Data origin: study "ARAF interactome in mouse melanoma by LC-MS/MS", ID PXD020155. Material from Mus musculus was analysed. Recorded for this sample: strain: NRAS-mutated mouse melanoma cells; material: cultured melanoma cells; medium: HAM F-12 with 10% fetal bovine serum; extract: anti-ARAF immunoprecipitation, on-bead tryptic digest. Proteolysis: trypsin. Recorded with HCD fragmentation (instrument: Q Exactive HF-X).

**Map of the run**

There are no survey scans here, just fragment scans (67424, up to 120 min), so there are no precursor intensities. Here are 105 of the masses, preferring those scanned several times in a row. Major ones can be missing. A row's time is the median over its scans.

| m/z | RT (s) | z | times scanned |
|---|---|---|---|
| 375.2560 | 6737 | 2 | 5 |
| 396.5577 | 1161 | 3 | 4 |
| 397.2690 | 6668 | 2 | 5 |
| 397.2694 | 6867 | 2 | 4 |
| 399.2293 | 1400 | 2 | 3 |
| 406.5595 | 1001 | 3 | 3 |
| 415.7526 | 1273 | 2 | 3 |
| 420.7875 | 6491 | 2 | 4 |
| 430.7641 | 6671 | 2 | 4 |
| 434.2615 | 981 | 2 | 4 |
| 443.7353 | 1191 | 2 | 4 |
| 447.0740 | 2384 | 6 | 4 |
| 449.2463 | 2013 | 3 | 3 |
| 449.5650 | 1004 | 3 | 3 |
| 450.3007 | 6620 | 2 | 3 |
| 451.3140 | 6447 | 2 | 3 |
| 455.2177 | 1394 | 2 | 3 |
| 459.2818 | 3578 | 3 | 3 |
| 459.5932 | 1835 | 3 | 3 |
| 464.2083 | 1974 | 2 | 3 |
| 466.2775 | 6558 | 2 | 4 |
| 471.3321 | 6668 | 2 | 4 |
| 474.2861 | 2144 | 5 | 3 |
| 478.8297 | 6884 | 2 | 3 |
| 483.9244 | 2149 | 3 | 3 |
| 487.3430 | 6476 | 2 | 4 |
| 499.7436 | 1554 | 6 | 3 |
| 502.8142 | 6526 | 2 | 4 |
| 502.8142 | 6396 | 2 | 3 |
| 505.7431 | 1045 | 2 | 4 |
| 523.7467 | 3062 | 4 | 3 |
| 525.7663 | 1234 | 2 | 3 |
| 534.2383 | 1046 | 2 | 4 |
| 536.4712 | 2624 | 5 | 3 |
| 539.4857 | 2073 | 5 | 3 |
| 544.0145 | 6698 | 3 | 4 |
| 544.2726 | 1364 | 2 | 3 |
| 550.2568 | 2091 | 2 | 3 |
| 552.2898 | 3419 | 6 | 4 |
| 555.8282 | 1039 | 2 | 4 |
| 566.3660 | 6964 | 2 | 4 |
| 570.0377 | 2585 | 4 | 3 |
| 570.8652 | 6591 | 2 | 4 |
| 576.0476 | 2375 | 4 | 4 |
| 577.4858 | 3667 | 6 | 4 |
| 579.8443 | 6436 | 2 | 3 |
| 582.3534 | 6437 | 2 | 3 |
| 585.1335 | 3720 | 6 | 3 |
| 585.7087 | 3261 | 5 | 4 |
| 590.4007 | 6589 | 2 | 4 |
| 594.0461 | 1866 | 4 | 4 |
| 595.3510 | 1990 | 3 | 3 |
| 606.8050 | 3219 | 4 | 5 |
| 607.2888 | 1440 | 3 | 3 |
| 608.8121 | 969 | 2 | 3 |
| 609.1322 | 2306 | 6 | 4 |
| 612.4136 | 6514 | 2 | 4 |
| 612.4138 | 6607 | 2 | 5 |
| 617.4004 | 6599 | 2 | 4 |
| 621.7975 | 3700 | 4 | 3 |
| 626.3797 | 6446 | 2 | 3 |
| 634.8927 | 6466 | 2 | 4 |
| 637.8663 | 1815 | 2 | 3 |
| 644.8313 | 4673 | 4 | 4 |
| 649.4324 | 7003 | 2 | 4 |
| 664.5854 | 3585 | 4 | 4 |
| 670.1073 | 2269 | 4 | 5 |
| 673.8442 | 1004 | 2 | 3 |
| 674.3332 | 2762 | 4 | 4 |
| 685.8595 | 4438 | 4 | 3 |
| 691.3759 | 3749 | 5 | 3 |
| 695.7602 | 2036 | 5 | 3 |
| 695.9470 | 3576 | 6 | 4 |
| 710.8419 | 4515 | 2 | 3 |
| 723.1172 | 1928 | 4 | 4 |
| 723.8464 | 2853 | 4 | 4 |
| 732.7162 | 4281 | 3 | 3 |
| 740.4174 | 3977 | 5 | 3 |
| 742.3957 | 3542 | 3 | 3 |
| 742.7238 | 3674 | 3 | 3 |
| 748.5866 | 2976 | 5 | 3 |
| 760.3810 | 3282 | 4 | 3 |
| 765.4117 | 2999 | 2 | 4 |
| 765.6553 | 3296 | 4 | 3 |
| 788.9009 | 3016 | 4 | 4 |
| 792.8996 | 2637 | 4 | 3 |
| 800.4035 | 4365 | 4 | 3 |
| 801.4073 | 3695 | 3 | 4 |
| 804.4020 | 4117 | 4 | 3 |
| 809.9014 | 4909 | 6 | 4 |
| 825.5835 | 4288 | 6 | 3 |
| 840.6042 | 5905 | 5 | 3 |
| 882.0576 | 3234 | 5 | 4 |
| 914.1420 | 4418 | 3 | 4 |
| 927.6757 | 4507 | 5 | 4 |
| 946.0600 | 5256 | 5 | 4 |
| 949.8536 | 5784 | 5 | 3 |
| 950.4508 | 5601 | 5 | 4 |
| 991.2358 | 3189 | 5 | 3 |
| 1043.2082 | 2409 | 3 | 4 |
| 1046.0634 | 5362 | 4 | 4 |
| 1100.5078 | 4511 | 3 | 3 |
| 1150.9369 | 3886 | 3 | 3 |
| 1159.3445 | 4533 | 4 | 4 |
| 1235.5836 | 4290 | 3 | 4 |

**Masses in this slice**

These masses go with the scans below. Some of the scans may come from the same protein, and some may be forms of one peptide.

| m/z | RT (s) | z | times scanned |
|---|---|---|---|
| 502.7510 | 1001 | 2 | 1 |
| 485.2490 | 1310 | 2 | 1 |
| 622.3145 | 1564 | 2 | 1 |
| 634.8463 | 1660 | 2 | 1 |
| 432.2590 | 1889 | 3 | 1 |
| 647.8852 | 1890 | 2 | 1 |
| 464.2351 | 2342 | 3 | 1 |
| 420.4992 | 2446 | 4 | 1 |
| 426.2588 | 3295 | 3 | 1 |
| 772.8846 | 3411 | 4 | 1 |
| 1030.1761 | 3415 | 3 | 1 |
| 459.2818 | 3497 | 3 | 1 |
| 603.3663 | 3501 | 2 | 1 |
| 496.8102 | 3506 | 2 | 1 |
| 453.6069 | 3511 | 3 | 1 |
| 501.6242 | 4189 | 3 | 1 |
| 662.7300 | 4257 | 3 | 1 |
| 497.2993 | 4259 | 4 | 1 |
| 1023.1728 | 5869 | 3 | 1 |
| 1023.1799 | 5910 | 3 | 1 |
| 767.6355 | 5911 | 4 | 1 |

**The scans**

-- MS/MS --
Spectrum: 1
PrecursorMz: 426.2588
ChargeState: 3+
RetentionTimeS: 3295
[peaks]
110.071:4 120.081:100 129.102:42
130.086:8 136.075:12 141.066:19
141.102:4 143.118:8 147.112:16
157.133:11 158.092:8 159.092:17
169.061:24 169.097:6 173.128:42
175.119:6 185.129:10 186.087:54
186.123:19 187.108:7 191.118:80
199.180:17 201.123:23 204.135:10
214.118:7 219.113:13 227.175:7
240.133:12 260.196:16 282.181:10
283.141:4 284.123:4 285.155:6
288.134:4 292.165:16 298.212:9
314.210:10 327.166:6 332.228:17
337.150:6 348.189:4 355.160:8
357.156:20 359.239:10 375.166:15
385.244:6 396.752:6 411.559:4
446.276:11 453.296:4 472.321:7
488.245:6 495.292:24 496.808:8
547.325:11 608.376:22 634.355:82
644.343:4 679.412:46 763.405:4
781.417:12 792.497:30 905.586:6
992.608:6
Peptide call: ANVSLLALYKGK 99%
Peak identities:
129.102,y1-H2O
130.086,y1-NH3
136.075,immonium Y
147.112,y1
158.092,a2
169.061,b2-NH3
186.087,b2
186.123,y2-H2O
187.108,y2-NH3
204.135,y2
285.155,b3
298.212,internal-LLA
314.210,internal-SLL
332.228,y3
348.189,internal-ALY
355.160,b4-NH3
385.244,internal-SLLA
396.752,y7++
453.296,y8++
495.292,y4
496.808,y9++
608.376,y5
679.412,y6
792.497,y7
905.586,y8
992.608,y9

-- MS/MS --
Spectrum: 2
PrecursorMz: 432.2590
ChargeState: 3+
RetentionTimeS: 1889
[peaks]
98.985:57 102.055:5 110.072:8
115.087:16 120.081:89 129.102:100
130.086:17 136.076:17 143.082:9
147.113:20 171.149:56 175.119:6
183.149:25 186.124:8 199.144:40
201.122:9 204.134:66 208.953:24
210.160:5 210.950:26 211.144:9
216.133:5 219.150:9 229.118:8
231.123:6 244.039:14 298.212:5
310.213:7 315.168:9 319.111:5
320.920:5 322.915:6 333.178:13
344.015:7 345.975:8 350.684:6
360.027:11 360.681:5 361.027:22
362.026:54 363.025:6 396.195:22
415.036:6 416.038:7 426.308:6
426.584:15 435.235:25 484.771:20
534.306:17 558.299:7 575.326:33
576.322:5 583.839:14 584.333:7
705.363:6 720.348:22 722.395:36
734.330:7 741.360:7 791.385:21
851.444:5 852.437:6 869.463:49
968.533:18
Peptide call: KVVVFFTRNGK 99%
Peak identities:
120.081,immonium F
129.102,y1-H2O
130.086,y1-NH3
147.113,y1
186.124,y2-H2O
204.134,y2
210.160,b2-H2O
211.144,b2-NH3
298.212,internal-VVV
310.213,b3-NH3
396.195,internal-FFT
426.308,b4
426.584,prec-NH3+++
435.235,y7++
484.771,y8++
534.306,y9++
558.299,y5-NH3
575.326,y5
583.839,y10++
705.363,y6-NH3
722.395,y6
852.437,y7-NH3
869.463,y7
968.533,y8

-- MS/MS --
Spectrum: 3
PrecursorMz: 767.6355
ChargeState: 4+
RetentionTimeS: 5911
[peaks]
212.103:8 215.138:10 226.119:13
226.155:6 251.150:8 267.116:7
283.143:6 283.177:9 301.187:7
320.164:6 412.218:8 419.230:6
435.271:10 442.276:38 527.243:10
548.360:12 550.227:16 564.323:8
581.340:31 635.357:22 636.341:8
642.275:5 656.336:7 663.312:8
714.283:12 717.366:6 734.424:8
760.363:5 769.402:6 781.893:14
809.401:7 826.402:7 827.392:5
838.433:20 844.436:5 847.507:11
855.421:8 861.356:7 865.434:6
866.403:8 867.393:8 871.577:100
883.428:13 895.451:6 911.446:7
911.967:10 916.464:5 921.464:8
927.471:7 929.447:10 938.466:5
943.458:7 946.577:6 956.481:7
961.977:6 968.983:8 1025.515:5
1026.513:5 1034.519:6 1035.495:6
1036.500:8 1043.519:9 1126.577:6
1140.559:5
Peptide call: ITAFVPNDGCLNFIEENDEVLVAGFGRK 90%
Peak identities:
215.138,b2
283.177,y8+++
419.230,internal-TAFV
564.323,y5
635.357,y6
717.366,y13++
734.424,y7
781.893,y14++
838.433,y15++
847.507,y8
911.967,y16++
946.577,y9
968.983,y17++
1025.515,y18++

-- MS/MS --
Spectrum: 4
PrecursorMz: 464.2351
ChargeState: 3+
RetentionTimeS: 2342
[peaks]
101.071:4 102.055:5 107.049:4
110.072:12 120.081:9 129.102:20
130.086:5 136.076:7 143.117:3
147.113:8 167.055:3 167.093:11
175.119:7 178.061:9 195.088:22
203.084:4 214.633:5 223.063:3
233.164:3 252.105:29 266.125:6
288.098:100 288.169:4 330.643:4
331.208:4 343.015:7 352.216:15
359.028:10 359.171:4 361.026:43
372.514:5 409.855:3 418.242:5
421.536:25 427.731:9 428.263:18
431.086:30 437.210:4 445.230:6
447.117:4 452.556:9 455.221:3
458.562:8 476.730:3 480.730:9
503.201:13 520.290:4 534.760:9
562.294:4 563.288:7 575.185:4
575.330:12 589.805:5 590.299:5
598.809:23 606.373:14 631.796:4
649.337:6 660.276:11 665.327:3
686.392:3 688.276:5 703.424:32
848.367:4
Peptide call: GHAVGDIPGVRFK with a calcium ion in place of two protons (+37.947 Da) (unlocalised) 90%
Peak identities:
110.072,immonium H
120.081,immonium F
129.102,y1-H2O
130.086,y1-NH3
147.113,y1
167.093,a2
195.088,b2
266.125,b3
288.098,b6++
352.216,y6++
445.230,y12+++
458.562,prec-NH3+++
476.730,y8-NH3++
563.288,y10++
575.185,b6
589.805,y11-H2O++
590.299,y11-NH3++
598.809,y11++
606.373,y5
660.276,a7
686.392,y6-NH3
688.276,b7
703.424,y6

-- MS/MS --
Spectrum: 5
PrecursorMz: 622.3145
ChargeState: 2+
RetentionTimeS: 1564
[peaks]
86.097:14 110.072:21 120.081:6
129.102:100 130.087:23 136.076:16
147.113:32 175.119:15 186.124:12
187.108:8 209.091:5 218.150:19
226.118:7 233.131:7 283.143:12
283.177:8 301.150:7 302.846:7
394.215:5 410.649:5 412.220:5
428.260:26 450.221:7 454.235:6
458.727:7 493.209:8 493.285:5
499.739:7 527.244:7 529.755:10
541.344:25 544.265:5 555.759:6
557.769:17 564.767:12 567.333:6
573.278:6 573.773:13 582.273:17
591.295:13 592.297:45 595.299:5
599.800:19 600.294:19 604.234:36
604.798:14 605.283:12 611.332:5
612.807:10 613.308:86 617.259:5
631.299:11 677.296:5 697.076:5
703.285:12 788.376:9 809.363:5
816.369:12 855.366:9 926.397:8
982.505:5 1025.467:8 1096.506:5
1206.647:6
Peptide call: KGHAVGDIPGVR plus a calcium ion in place of two protons (+37.947 Da), site not determined 90%
Peak identities:
86.097,immonium L/I
110.072,immonium H
175.119,y1
186.124,b2
394.215,b4
428.260,y4
493.285,b5
529.755,y10++
541.344,y5
613.308,prec-H2O++
677.296,y6-NH3
703.285,b7
788.376,a8
816.369,b8

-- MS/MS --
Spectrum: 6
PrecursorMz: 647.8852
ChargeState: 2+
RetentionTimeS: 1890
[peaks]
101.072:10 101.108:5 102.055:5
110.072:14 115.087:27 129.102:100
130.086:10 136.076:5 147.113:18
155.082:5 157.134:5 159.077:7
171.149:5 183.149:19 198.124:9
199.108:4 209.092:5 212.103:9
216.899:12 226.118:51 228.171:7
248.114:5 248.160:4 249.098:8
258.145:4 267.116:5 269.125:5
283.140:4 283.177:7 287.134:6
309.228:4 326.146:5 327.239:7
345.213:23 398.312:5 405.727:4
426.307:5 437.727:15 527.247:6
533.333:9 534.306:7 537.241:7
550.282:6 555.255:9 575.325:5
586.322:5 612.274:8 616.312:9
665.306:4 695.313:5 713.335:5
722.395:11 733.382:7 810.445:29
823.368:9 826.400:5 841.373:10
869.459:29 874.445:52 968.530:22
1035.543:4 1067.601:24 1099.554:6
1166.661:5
Same neutral mass as scan 2, at another charge and at about the same time. Shared peaks include scan 2's b4, y1, y5, y6, y7, y8 and y9++.
Peptide call: KVVVFFTRNGK 99%
Peak identities:
101.108,a1
129.102,y1-H2O
130.086,y1-NH3
147.113,y1
228.171,b2
309.228,b3-H2O
327.239,b3
398.312,a4
426.307,b4
534.306,y9++
575.325,y5
722.395,y6
869.459,y7
968.530,y8
1067.601,y9
1166.661,y10

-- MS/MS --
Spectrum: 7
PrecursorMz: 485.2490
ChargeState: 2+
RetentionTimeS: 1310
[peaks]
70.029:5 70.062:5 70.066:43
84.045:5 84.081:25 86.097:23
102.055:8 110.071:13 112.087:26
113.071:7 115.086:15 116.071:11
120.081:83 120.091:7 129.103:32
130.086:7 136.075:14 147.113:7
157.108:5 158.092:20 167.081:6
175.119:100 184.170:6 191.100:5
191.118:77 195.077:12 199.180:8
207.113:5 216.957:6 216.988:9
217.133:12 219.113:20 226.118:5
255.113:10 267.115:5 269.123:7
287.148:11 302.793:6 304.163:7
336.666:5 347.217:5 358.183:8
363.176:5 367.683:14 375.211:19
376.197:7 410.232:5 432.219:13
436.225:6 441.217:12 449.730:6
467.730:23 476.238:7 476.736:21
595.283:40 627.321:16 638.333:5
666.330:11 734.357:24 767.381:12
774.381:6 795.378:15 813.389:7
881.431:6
Peptide call: AFRYQER 99%
Peak identities:
84.045,immonium E-H2O
102.055,immonium E
112.087,immonium R-NH3
120.081,immonium F
136.075,immonium Y
157.108,y1-H2O
158.092,y1-NH3
175.119,y1
191.118,a2
219.113,b2
304.163,y2
347.217,a3
358.183,b3-NH3
367.683,y5-NH3++
375.211,b3
376.197,y5++
432.219,y3
441.217,y6-NH3++
449.730,y6++
476.238,prec-H2O++
476.736,prec-NH3++
595.283,y4
666.330,b5
734.357,y5-NH3
767.381,a6
795.378,b6
881.431,y6-NH3

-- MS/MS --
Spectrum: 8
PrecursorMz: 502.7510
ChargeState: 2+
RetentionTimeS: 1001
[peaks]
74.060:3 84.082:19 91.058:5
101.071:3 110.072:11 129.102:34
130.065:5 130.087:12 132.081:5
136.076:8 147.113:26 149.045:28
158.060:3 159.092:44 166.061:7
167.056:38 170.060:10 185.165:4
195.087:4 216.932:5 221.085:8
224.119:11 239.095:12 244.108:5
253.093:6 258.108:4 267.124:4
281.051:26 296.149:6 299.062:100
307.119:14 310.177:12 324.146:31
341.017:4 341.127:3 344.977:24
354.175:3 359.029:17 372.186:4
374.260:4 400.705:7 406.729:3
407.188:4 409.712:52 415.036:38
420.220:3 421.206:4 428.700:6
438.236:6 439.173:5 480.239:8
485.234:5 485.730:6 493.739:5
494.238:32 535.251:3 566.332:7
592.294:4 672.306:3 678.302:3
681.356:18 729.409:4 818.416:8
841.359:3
Peptide call: WHDKQYK 99%
Peak identities:
84.082,immonium K-NH3
101.071,immonium Q
110.072,immonium H
129.102,y1-H2O
130.087,y1-NH3
136.076,immonium Y
147.113,y1
159.092,immonium W
296.149,a2
310.177,y2
324.146,b2
372.186,internal-DKQ
400.705,y6-H2O++
409.712,y6++
421.206,y3-NH3
438.236,y3
439.173,b3
494.238,prec-NH3++
535.251,internal-DKQY
566.332,y4
678.302,b5-NH3
681.356,y5
818.416,y6
841.359,b6-NH3

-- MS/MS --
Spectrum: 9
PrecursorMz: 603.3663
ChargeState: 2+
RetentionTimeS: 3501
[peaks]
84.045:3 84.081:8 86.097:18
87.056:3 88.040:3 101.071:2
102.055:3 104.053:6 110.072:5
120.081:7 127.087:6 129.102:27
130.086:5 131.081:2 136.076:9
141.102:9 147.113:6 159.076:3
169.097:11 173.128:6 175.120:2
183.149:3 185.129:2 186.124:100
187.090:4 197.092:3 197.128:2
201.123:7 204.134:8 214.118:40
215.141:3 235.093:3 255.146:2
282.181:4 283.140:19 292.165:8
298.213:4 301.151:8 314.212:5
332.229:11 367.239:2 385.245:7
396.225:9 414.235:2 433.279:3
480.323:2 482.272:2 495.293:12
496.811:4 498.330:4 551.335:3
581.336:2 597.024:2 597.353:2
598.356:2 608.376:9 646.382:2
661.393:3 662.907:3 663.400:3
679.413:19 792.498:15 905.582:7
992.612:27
Against scan 1, the neutral mass is about 71.04 Da lighter. Shared peaks include scan 1's y3, y4, y5, y6, y7, y8, y9 and y9++. Moved by the same mass: scan 1's b3 to 214.118 (b2 here).
Peptide call: NVSLLALYKGK 99%
Peak identities:
84.081,immonium K-NH3
86.097,immonium L/I
87.056,a1
129.102,y1-H2O
130.086,y1-NH3
136.076,immonium Y
147.113,y1
173.128,internal-SL-CO
185.129,internal-LA
186.124,a2
197.092,b2-NH3
201.123,internal-SL
204.134,y2
214.118,b2
283.140,b3-H2O
292.165,internal-YK
298.213,internal-LLA
301.151,b3
332.229,y3
385.245,internal-SLLA
396.225,b4-H2O
414.235,b4
495.293,y4
496.811,y9++
598.356,b6
608.376,y5
679.413,y6
792.498,y7
905.582,y8
992.612,y9

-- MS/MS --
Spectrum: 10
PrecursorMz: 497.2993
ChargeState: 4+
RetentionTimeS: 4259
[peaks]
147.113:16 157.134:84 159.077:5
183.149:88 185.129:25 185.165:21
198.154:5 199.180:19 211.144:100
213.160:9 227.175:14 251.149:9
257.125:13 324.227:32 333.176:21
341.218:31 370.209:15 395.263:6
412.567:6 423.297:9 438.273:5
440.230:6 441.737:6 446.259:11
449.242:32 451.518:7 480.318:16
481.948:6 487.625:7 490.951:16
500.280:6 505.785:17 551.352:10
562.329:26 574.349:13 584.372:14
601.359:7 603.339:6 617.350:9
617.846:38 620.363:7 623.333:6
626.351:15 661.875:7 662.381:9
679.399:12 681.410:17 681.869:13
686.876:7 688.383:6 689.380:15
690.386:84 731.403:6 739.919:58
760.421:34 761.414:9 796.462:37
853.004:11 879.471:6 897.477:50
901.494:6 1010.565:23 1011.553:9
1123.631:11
Peptide call: ALPLIVGAQLIHADKLGEK 99%
Peak identities:
147.113,y1
157.134,a2
183.149,internal-LP-CO
185.129,b2
185.165,internal-IV-CO
199.180,internal-LI-CO
211.144,internal-LP
213.160,internal-IV
227.175,internal-LI
251.149,internal-IH
257.125,internal-GAQ
324.227,internal-LPL
333.176,y3
341.218,internal-IVGA
370.209,internal-GAQL
395.263,b4
423.297,internal-PLIV
446.259,y4
449.242,y8++
480.318,internal-PLIVG
505.785,y9++
551.352,internal-PLIVGA
562.329,y10++
574.349,y5
601.359,y17+++
617.350,y11-H2O++
617.846,y11-NH3++
626.351,y11++
661.875,y12++
662.381,y12++ M+1
681.869,y13-NH3++
689.380,y6
690.386,y13++
731.403,y14-NH3++
739.919,y14++
760.421,y7
796.462,y15++
853.004,y16++
879.471,y8-H2O
897.477,y8
1010.565,y9

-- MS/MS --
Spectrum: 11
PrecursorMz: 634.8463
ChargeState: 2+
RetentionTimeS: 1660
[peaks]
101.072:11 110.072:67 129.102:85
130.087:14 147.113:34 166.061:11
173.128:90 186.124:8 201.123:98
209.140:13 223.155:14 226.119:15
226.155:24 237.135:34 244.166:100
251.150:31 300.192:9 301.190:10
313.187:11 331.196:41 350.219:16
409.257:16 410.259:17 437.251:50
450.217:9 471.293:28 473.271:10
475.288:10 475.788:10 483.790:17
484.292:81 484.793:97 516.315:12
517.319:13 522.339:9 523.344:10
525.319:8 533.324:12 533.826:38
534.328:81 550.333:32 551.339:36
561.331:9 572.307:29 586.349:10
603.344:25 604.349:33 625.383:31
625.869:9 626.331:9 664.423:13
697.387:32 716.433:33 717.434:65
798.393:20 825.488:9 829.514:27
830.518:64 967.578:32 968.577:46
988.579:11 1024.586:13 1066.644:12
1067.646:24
Peptide call: KGSALDPEPQVK 90%
Peak identities:
101.072,immonium Q
129.102,y1-H2O
130.087,y1-NH3
147.113,y1
186.124,b2
471.293,y4
572.307,b6
626.331,prec-NH3++
697.387,y6
798.393,b8
Further peaks fit a co-eluting peptide: TVVHLLSGKSPK [z=2] - b2 201.123, y2 244.166, b3 300.192, y3 331.196, b4 437.251, y5 516.315, b5 550.333, y6 603.344, y7 716.433, y8 829.514

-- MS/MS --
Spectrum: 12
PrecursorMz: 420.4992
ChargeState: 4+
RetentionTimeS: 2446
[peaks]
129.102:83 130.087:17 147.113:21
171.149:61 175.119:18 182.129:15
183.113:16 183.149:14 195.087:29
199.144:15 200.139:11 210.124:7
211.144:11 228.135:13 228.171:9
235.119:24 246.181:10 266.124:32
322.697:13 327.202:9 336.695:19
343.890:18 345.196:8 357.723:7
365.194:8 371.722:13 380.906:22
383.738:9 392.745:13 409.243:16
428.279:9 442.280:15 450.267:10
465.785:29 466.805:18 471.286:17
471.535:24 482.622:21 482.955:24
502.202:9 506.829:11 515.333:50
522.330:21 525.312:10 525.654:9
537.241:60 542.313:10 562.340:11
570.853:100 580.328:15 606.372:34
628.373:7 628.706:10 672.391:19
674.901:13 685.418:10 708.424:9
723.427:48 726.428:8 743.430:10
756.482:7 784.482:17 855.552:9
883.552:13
Compared with scan 4, this peptide measures about 288.28 Da heavier. Shared peaks include that scan's b2, b3 and y1.
Peptide call: GHAVGDIPGVRFKVVK 99%
Peak identities:
129.102,y1-H2O
130.087,y1-NH3
147.113,y1
195.087,b2
228.135,internal-AVG
228.171,y2-H2O
246.181,y2
266.124,b3
343.890,y9+++
365.194,b4
466.805,y8++
515.333,y9++
537.241,b6
685.418,internal-PGVRFK

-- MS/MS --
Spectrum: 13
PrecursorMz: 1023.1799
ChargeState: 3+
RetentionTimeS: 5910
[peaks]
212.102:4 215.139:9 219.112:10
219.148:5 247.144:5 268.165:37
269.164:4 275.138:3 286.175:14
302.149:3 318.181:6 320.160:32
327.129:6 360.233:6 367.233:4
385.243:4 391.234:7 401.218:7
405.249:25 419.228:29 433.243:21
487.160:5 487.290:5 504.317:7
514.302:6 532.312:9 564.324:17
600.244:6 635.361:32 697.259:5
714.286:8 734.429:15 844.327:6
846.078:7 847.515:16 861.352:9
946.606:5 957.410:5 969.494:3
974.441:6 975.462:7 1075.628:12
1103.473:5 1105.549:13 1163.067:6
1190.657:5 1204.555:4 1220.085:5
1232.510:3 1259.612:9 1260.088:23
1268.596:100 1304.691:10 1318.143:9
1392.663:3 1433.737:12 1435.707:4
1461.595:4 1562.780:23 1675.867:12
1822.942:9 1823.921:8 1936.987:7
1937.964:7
The same neutral mass as scan 3, in a different charge state and at about the same time. Recurring here: that scan's b2, y5, y6, y7 and y8.
Peptide call: ITAFVPNDGCLNFIEENDEVLVAGFGRK 99%
Peak identities:
212.102,internal-PN
215.139,b2
219.112,internal-AF
219.148,internal-FV-CO
247.144,internal-FV
268.165,b3-H2O
286.175,b3
302.149,internal-TAF-H2O
318.181,y6++
320.160,internal-TAF
327.129,internal-PND
360.233,y3
405.249,a4
419.228,internal-TAFV
433.243,b4
487.160,internal-PNDGC
504.317,a5
514.302,b5-H2O
532.312,b5
564.324,y5
600.244,internal-PNDGCL
635.361,y6
734.429,y7
847.515,y8
1075.628,y10
1105.549,y20++
1163.067,y21++
1190.657,y11
1220.085,y22++
1259.612,y23-H2O++
1260.088,y23-NH3++
1268.596,y23++
1304.691,y12
1318.143,y24++
1392.663,b13
1433.737,y13
1562.780,y14
1675.867,y15
1822.942,y16
1936.987,y17

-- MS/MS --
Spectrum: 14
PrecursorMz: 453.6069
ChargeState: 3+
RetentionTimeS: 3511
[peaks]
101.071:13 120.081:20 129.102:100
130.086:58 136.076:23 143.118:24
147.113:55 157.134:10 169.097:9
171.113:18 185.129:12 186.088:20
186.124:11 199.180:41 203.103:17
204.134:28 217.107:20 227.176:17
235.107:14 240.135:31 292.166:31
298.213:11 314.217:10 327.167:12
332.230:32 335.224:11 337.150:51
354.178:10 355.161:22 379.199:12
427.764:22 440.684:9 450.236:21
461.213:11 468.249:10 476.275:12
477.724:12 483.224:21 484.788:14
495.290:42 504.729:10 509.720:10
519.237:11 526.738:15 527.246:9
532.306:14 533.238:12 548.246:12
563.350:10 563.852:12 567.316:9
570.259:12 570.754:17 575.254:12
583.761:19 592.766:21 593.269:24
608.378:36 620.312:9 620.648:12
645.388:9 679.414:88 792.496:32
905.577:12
Against scan 1, this peptide measures about 82.04 Da heavier. Recurring here: scan 1's y1, y2, y3, y4, y5, y6, y7 and y8.
Peptide call: VAN[Ammonia-loss]VSLLALYKGK 70% / other 30%
Peak identities:
129.102,y1-H2O
130.086,y1-NH3
136.076,immonium Y
143.118,a2
147.113,y1
171.113,b2
186.124,y2-H2O
204.134,y2
240.135,a3
298.213,internal-LLA
314.217,y3-H2O
332.230,y3
355.161,internal-AN[Ammonia-loss]VS
495.290,y4
567.316,b6
608.378,y5
679.414,y6
792.496,y7
905.577,y8

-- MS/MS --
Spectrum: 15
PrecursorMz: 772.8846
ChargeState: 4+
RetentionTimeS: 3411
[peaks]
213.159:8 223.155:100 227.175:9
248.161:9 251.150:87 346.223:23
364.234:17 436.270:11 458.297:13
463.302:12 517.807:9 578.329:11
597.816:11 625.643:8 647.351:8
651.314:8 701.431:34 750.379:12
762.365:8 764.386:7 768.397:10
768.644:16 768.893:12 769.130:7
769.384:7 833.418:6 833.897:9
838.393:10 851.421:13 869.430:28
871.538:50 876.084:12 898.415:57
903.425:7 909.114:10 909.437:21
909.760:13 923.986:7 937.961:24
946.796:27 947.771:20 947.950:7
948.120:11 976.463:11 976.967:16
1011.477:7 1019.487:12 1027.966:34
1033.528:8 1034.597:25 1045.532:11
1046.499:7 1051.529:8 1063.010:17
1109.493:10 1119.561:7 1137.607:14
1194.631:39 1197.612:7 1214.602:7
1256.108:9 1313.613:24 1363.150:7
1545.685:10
Peptide call: HILVDGDTLSYHGNSGEVGCYVASRPLTK 99%
Peak identities:
213.159,internal-LV
223.155,a2
227.175,internal-IL
248.161,y2
251.150,b2
346.223,b3-H2O
364.234,b3
436.270,y8++
458.297,y4
463.302,b4
517.807,y9++
578.329,b5
597.816,y11++
625.643,y18+++
647.351,y12++
651.314,b19+++
701.431,y6
750.379,b7
833.418,b8-H2O
833.897,b16++
851.421,b8
869.430,y17++
871.538,y8
876.084,y25+++
898.415,b17++
937.961,y18++
946.796,y27+++
947.950,b18++
976.463,b19++
976.967,b19++ M+1
1019.487,y19++
1027.966,b20++
1033.528,b10-H2O
1034.597,y9
1051.529,b10
1063.010,y20++
1109.493,b21++
1119.561,y21++
1137.607,y10
1194.631,y11
1214.602,b11
1256.108,y24++
1313.613,y25++
1363.150,y26++

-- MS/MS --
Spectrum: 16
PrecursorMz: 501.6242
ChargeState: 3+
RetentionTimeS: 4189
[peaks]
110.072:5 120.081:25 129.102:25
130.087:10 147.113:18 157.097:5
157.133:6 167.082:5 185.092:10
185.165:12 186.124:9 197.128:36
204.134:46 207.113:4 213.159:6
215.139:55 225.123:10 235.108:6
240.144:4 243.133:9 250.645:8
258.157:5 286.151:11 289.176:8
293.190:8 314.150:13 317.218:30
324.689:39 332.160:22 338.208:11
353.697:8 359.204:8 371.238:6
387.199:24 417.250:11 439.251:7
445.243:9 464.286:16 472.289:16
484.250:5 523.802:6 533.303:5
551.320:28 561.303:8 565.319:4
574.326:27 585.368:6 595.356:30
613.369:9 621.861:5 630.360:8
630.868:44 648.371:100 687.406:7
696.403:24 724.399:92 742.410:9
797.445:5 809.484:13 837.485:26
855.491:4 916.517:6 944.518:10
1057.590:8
Peptide call: ELLTRELPSFLGK 99%
Peak identities:
120.081,immonium F
129.102,y1-H2O
130.087,y1-NH3
147.113,y1
157.097,internal-PS-CO
167.082,internal-PS-H2O
185.092,internal-PS
186.124,y2-H2O
204.134,y2
207.113,internal-SF-CO
215.139,a2
225.123,b2-H2O
235.108,internal-SF
240.144,internal-TR-H2O
243.133,b2
258.157,internal-TR
286.151,internal-RE
314.150,internal-PSF-H2O
317.218,y3
324.689,y6++
332.160,internal-PSF
338.208,b3-H2O
371.238,internal-LTR
387.199,internal-TRE
439.251,b4-H2O
445.243,internal-LPSF
464.286,y4
523.802,y9++
533.303,y5-H2O
551.320,y5
565.319,y10-H2O++
574.326,y10++
585.368,a5
595.356,b5-H2O
613.369,b5
621.861,y11-H2O++
630.360,y6-H2O
630.868,y11++
648.371,y6
687.406,y12++
724.399,b6-H2O
742.410,b6
837.485,b7-H2O
855.491,b7

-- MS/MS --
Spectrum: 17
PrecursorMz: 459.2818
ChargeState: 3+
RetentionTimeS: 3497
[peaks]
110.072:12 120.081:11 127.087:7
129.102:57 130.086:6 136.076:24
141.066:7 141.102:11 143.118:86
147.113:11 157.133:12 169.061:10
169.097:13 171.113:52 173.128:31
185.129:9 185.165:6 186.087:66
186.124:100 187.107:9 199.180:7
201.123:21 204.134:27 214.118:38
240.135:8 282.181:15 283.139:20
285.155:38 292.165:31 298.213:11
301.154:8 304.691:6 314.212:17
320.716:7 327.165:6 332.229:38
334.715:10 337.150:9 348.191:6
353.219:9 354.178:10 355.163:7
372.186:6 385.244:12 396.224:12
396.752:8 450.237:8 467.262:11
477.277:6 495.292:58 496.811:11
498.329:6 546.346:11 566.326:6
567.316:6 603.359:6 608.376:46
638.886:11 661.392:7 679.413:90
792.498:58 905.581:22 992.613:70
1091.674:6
Compared with scan 1, the neutral mass is about 99.07 Da heavier. Shared peaks include that scan's y4, y5, y6, y7, y7++, y8, y9 and y9++. Shifted by that mass: scan 1's b2 to 285.155 (b3 here).
Peptide call: VANVSLLALYKGK 99%
Peak identities:
129.102,y1-H2O
130.086,y1-NH3
136.076,immonium Y
143.118,a2
147.113,y1
157.133,internal-LA-CO
171.113,b2
173.128,internal-SL-CO
185.129,internal-LA
186.087,internal-AN
186.124,y2-H2O
187.107,y2-NH3
201.123,internal-SL
204.134,y2
214.118,internal-NV
285.155,b3
292.165,internal-YK
298.213,internal-LLA
304.691,y5++
332.229,y3
348.191,internal-ALY
372.186,internal-ANVS
385.244,internal-SLLA
396.752,y7++
495.292,y4
496.811,y9++
546.346,y10++
566.326,b6-H2O
567.316,b6-NH3
608.376,y5
638.886,y12++
679.413,y6
792.498,y7
905.581,y8
992.613,y9
1091.674,y10

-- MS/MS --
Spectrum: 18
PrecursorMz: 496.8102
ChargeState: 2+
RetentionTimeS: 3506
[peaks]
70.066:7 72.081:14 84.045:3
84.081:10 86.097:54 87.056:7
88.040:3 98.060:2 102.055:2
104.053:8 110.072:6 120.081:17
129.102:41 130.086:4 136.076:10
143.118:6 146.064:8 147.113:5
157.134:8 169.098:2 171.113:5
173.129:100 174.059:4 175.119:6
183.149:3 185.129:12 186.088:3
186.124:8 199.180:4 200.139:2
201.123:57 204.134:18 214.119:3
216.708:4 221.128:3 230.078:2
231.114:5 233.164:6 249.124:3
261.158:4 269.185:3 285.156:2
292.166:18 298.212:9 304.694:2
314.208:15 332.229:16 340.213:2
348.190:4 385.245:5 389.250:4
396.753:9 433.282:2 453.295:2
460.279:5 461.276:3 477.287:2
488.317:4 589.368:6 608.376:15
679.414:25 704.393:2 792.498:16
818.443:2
Against scan 9, the neutral mass is about 213.11 Da lighter. The peaks in common include scan 9's y1, y2, y3, y5, y6 and y7. Shifted by that mass: scan 9's b4 to 201.123 (b2 here), b6 to 385.245 (b4 here).
Peptide call: SLLALYKGK 99%
Peak identities:
84.081,immonium K-NH3
86.097,immonium L/I
129.102,y1-H2O
130.086,y1-NH3
136.076,immonium Y
147.113,y1
157.134,internal-LA-CO
173.129,a2
185.129,internal-LA
186.124,y2-H2O
201.123,b2
204.134,y2
292.166,internal-YK
298.212,internal-LLA
304.694,y5++
314.208,b3
332.229,y3
340.213,y6++
348.190,internal-ALY
385.245,b4
396.753,y7++
453.295,y8++
461.276,internal-LALY
608.376,y5
679.414,y6
792.498,y7

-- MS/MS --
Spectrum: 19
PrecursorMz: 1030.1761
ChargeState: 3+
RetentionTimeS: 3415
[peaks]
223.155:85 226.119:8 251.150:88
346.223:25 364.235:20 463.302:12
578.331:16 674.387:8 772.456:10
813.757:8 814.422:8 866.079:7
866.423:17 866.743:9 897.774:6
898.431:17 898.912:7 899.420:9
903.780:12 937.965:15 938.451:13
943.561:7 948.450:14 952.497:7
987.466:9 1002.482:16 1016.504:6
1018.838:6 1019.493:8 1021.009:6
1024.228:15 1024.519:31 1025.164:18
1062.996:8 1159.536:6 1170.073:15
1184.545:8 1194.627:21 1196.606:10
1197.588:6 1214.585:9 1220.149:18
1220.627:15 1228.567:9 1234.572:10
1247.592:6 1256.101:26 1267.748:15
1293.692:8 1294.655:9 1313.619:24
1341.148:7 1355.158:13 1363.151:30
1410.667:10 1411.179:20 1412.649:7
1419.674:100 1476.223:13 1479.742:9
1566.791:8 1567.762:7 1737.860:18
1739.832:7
The same neutral mass as scan 15, in a different charge state and at about the same time. The peaks in common include that scan's b17++, y11, y18++, y19++, y20++, y24++, y25++ and y26++.
Peptide call: HILVDGDTLSYHGNSGEVGCYVASRPLTK 99%
Peak identities:
223.155,a2
251.150,b2
346.223,b3-H2O
364.235,b3
463.302,b4
578.331,b5
772.456,y7
898.431,b17++
937.965,y18++
1019.493,y19++
1024.519,prec-NH3+++
1062.996,y20++
1170.073,y22++
1194.627,y11
1196.606,b11-H2O
1214.585,b11
1247.592,y24-NH3++
1256.101,y24++
1293.692,y12
1313.619,y25++
1363.151,y26++
1410.667,y27-H2O++
1411.179,y27-NH3++
1412.649,b27-NH3++
1419.674,y27++
1476.223,y28++
1479.742,y14
1566.791,y15
1737.860,y17

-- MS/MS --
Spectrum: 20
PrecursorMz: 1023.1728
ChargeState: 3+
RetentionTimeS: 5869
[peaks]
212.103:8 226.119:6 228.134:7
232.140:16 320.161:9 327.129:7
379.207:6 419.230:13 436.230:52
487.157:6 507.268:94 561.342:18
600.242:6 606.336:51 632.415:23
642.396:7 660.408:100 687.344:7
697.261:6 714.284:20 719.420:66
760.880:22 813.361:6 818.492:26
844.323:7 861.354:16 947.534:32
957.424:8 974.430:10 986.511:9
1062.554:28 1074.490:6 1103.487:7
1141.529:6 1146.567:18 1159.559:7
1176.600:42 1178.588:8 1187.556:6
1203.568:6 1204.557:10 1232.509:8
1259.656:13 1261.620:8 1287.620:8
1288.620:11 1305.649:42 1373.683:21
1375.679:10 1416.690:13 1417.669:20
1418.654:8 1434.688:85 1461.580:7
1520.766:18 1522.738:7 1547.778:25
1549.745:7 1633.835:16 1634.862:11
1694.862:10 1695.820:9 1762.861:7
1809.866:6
Peptide call: KITAFVPNDGCLNFIEENDEVLVAGFGR 90%
Peak identities:
212.103,internal-PN
228.134,internal-LN
232.140,y2
320.161,internal-TAF
327.129,internal-PND
379.207,y3
419.230,internal-TAFV
436.230,y4
487.157,internal-PNDGC
507.268,y5
561.342,b5
600.242,internal-PNDGCL
606.336,y6
632.415,a6
642.396,b6-H2O
660.408,b6
687.344,b13++
719.420,y7
760.880,b14++
818.492,y8
947.534,y9
986.511,b9
1062.554,y10
1146.567,b11
1159.559,y11-NH3
1176.600,y11
1204.557,y22++
1259.656,b12
1287.620,y12-H2O
1288.620,y12-NH3
1305.649,y12
1373.683,b13
1416.690,y13-H2O
1417.669,y13-NH3
1434.688,y13
1520.766,b14
1547.778,y14
1633.835,b15
1694.862,y15
1762.861,b16

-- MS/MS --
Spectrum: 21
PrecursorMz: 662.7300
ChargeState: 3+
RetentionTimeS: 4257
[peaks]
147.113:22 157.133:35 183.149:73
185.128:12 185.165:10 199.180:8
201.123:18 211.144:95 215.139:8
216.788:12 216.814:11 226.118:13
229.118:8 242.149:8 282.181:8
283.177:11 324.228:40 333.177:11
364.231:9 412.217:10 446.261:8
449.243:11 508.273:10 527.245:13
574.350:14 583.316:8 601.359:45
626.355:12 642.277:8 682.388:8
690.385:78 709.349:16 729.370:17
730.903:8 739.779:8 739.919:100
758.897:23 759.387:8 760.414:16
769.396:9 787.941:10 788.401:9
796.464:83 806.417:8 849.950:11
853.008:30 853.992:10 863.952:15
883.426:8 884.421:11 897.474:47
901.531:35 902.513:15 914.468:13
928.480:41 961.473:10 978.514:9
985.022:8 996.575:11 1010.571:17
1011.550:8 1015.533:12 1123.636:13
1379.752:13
Same neutral mass as scan 10, in a different charge state and at about the same time. Shared peaks include that scan's y8++, y9, y11++, y13++, y14++, y15++, y16++ and y17+++.
Peptide call: ALPLIVGAQLIHADKLGEK 99%
Peak identities:
147.113,y1
157.133,a2
183.149,internal-LP-CO
185.128,b2
211.144,internal-LP
242.149,internal-QL
282.181,b3
324.228,internal-LPL
333.177,y3
446.261,y4
449.243,y8++
574.350,y5
601.359,y17+++
626.355,y11++
690.385,y13++
730.903,y14-H2O++
739.919,y14++
760.414,y7
787.941,y15-NH3++
796.464,y15++
853.008,y16++
897.474,y8
901.531,y17++
1010.571,y9
1123.636,y10
1379.752,y13

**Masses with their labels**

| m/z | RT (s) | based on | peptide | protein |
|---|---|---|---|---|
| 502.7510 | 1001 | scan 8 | WHDKQYK | Rps23 |
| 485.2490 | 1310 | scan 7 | AFRYQER | Spryd3 |
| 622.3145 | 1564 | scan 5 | KGHAVGDIPGVR and a calcium ion in place of two protons (+37.947 Da), position not fixed by the fragments | Rps23 |
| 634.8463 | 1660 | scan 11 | KGSALDPEPQVK | Hp1bp3 |
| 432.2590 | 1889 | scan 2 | KVVVFFTRNGK | Spryd3 |
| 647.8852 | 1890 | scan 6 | KVVVFFTRNGK | Spryd3 |
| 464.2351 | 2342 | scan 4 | GHAVGDIPGVRFK with a calcium ion in place of two protons (+37.947 Da); the site is not settled | Rps23 |
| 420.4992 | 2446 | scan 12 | GHAVGDIPGVRFKVVK | Rps23 |
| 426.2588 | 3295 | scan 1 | ANVSLLALYKGK | Rps23 |
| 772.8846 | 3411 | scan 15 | HILVDGDTLSYHGNSGEVGCYVASRPLTK | Spryd3 |
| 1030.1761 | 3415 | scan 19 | HILVDGDTLSYHGNSGEVGCYVASRPLTK | Spryd3 |
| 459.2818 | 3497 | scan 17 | VANVSLLALYKGK | Rps23 |
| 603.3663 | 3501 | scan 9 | NVSLLALYKGK | Rps23 |
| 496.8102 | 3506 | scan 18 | SLLALYKGK | Rps23 |
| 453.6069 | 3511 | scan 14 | VAN[Ammonia-loss]VSLLALYKGK (uncertain) | Rps23, if the peptide is right |
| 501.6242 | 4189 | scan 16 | ELLTRELPSFLGK | S100a4 |
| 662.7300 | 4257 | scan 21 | ALPLIVGAQLIHADKLGEK | Hp1bp3 |
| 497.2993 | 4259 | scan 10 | ALPLIVGAQLIHADKLGEK | Hp1bp3 |
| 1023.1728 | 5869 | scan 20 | KITAFVPNDGCLNFIEENDEVLVAGFGR | Rps23 |
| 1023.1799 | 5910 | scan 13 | ITAFVPNDGCLNFIEENDEVLVAGFGRK | Rps23 |
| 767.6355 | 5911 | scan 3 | ITAFVPNDGCLNFIEENDEVLVAGFGRK | Rps23 |

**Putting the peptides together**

- Scans 1, 3, 4, 5, 8, 9, 12, 13, 17, 18 and 20: 10 peptides of Small ribosomal subunit protein uS12 (Rps23, P62267). These scans cover residues 22-28 and 80-137 of its 143 residues. Scan 14 may belong here too.
- Scans 2, 6, 7, 15 and 19: 3 peptides of SPRY domain containing 3 (Spryd3, E9Q9B3). These scans cover residues 39-45, 48-76 and 396-406 of its 442 residues.
- Scans 10, 11 and 21: 2 peptides of Heterochromatin protein 1-binding protein 3 (Hp1bp3, Q3TEA8). These scans cover residues 15-33 and 247-258 of its 554 residues.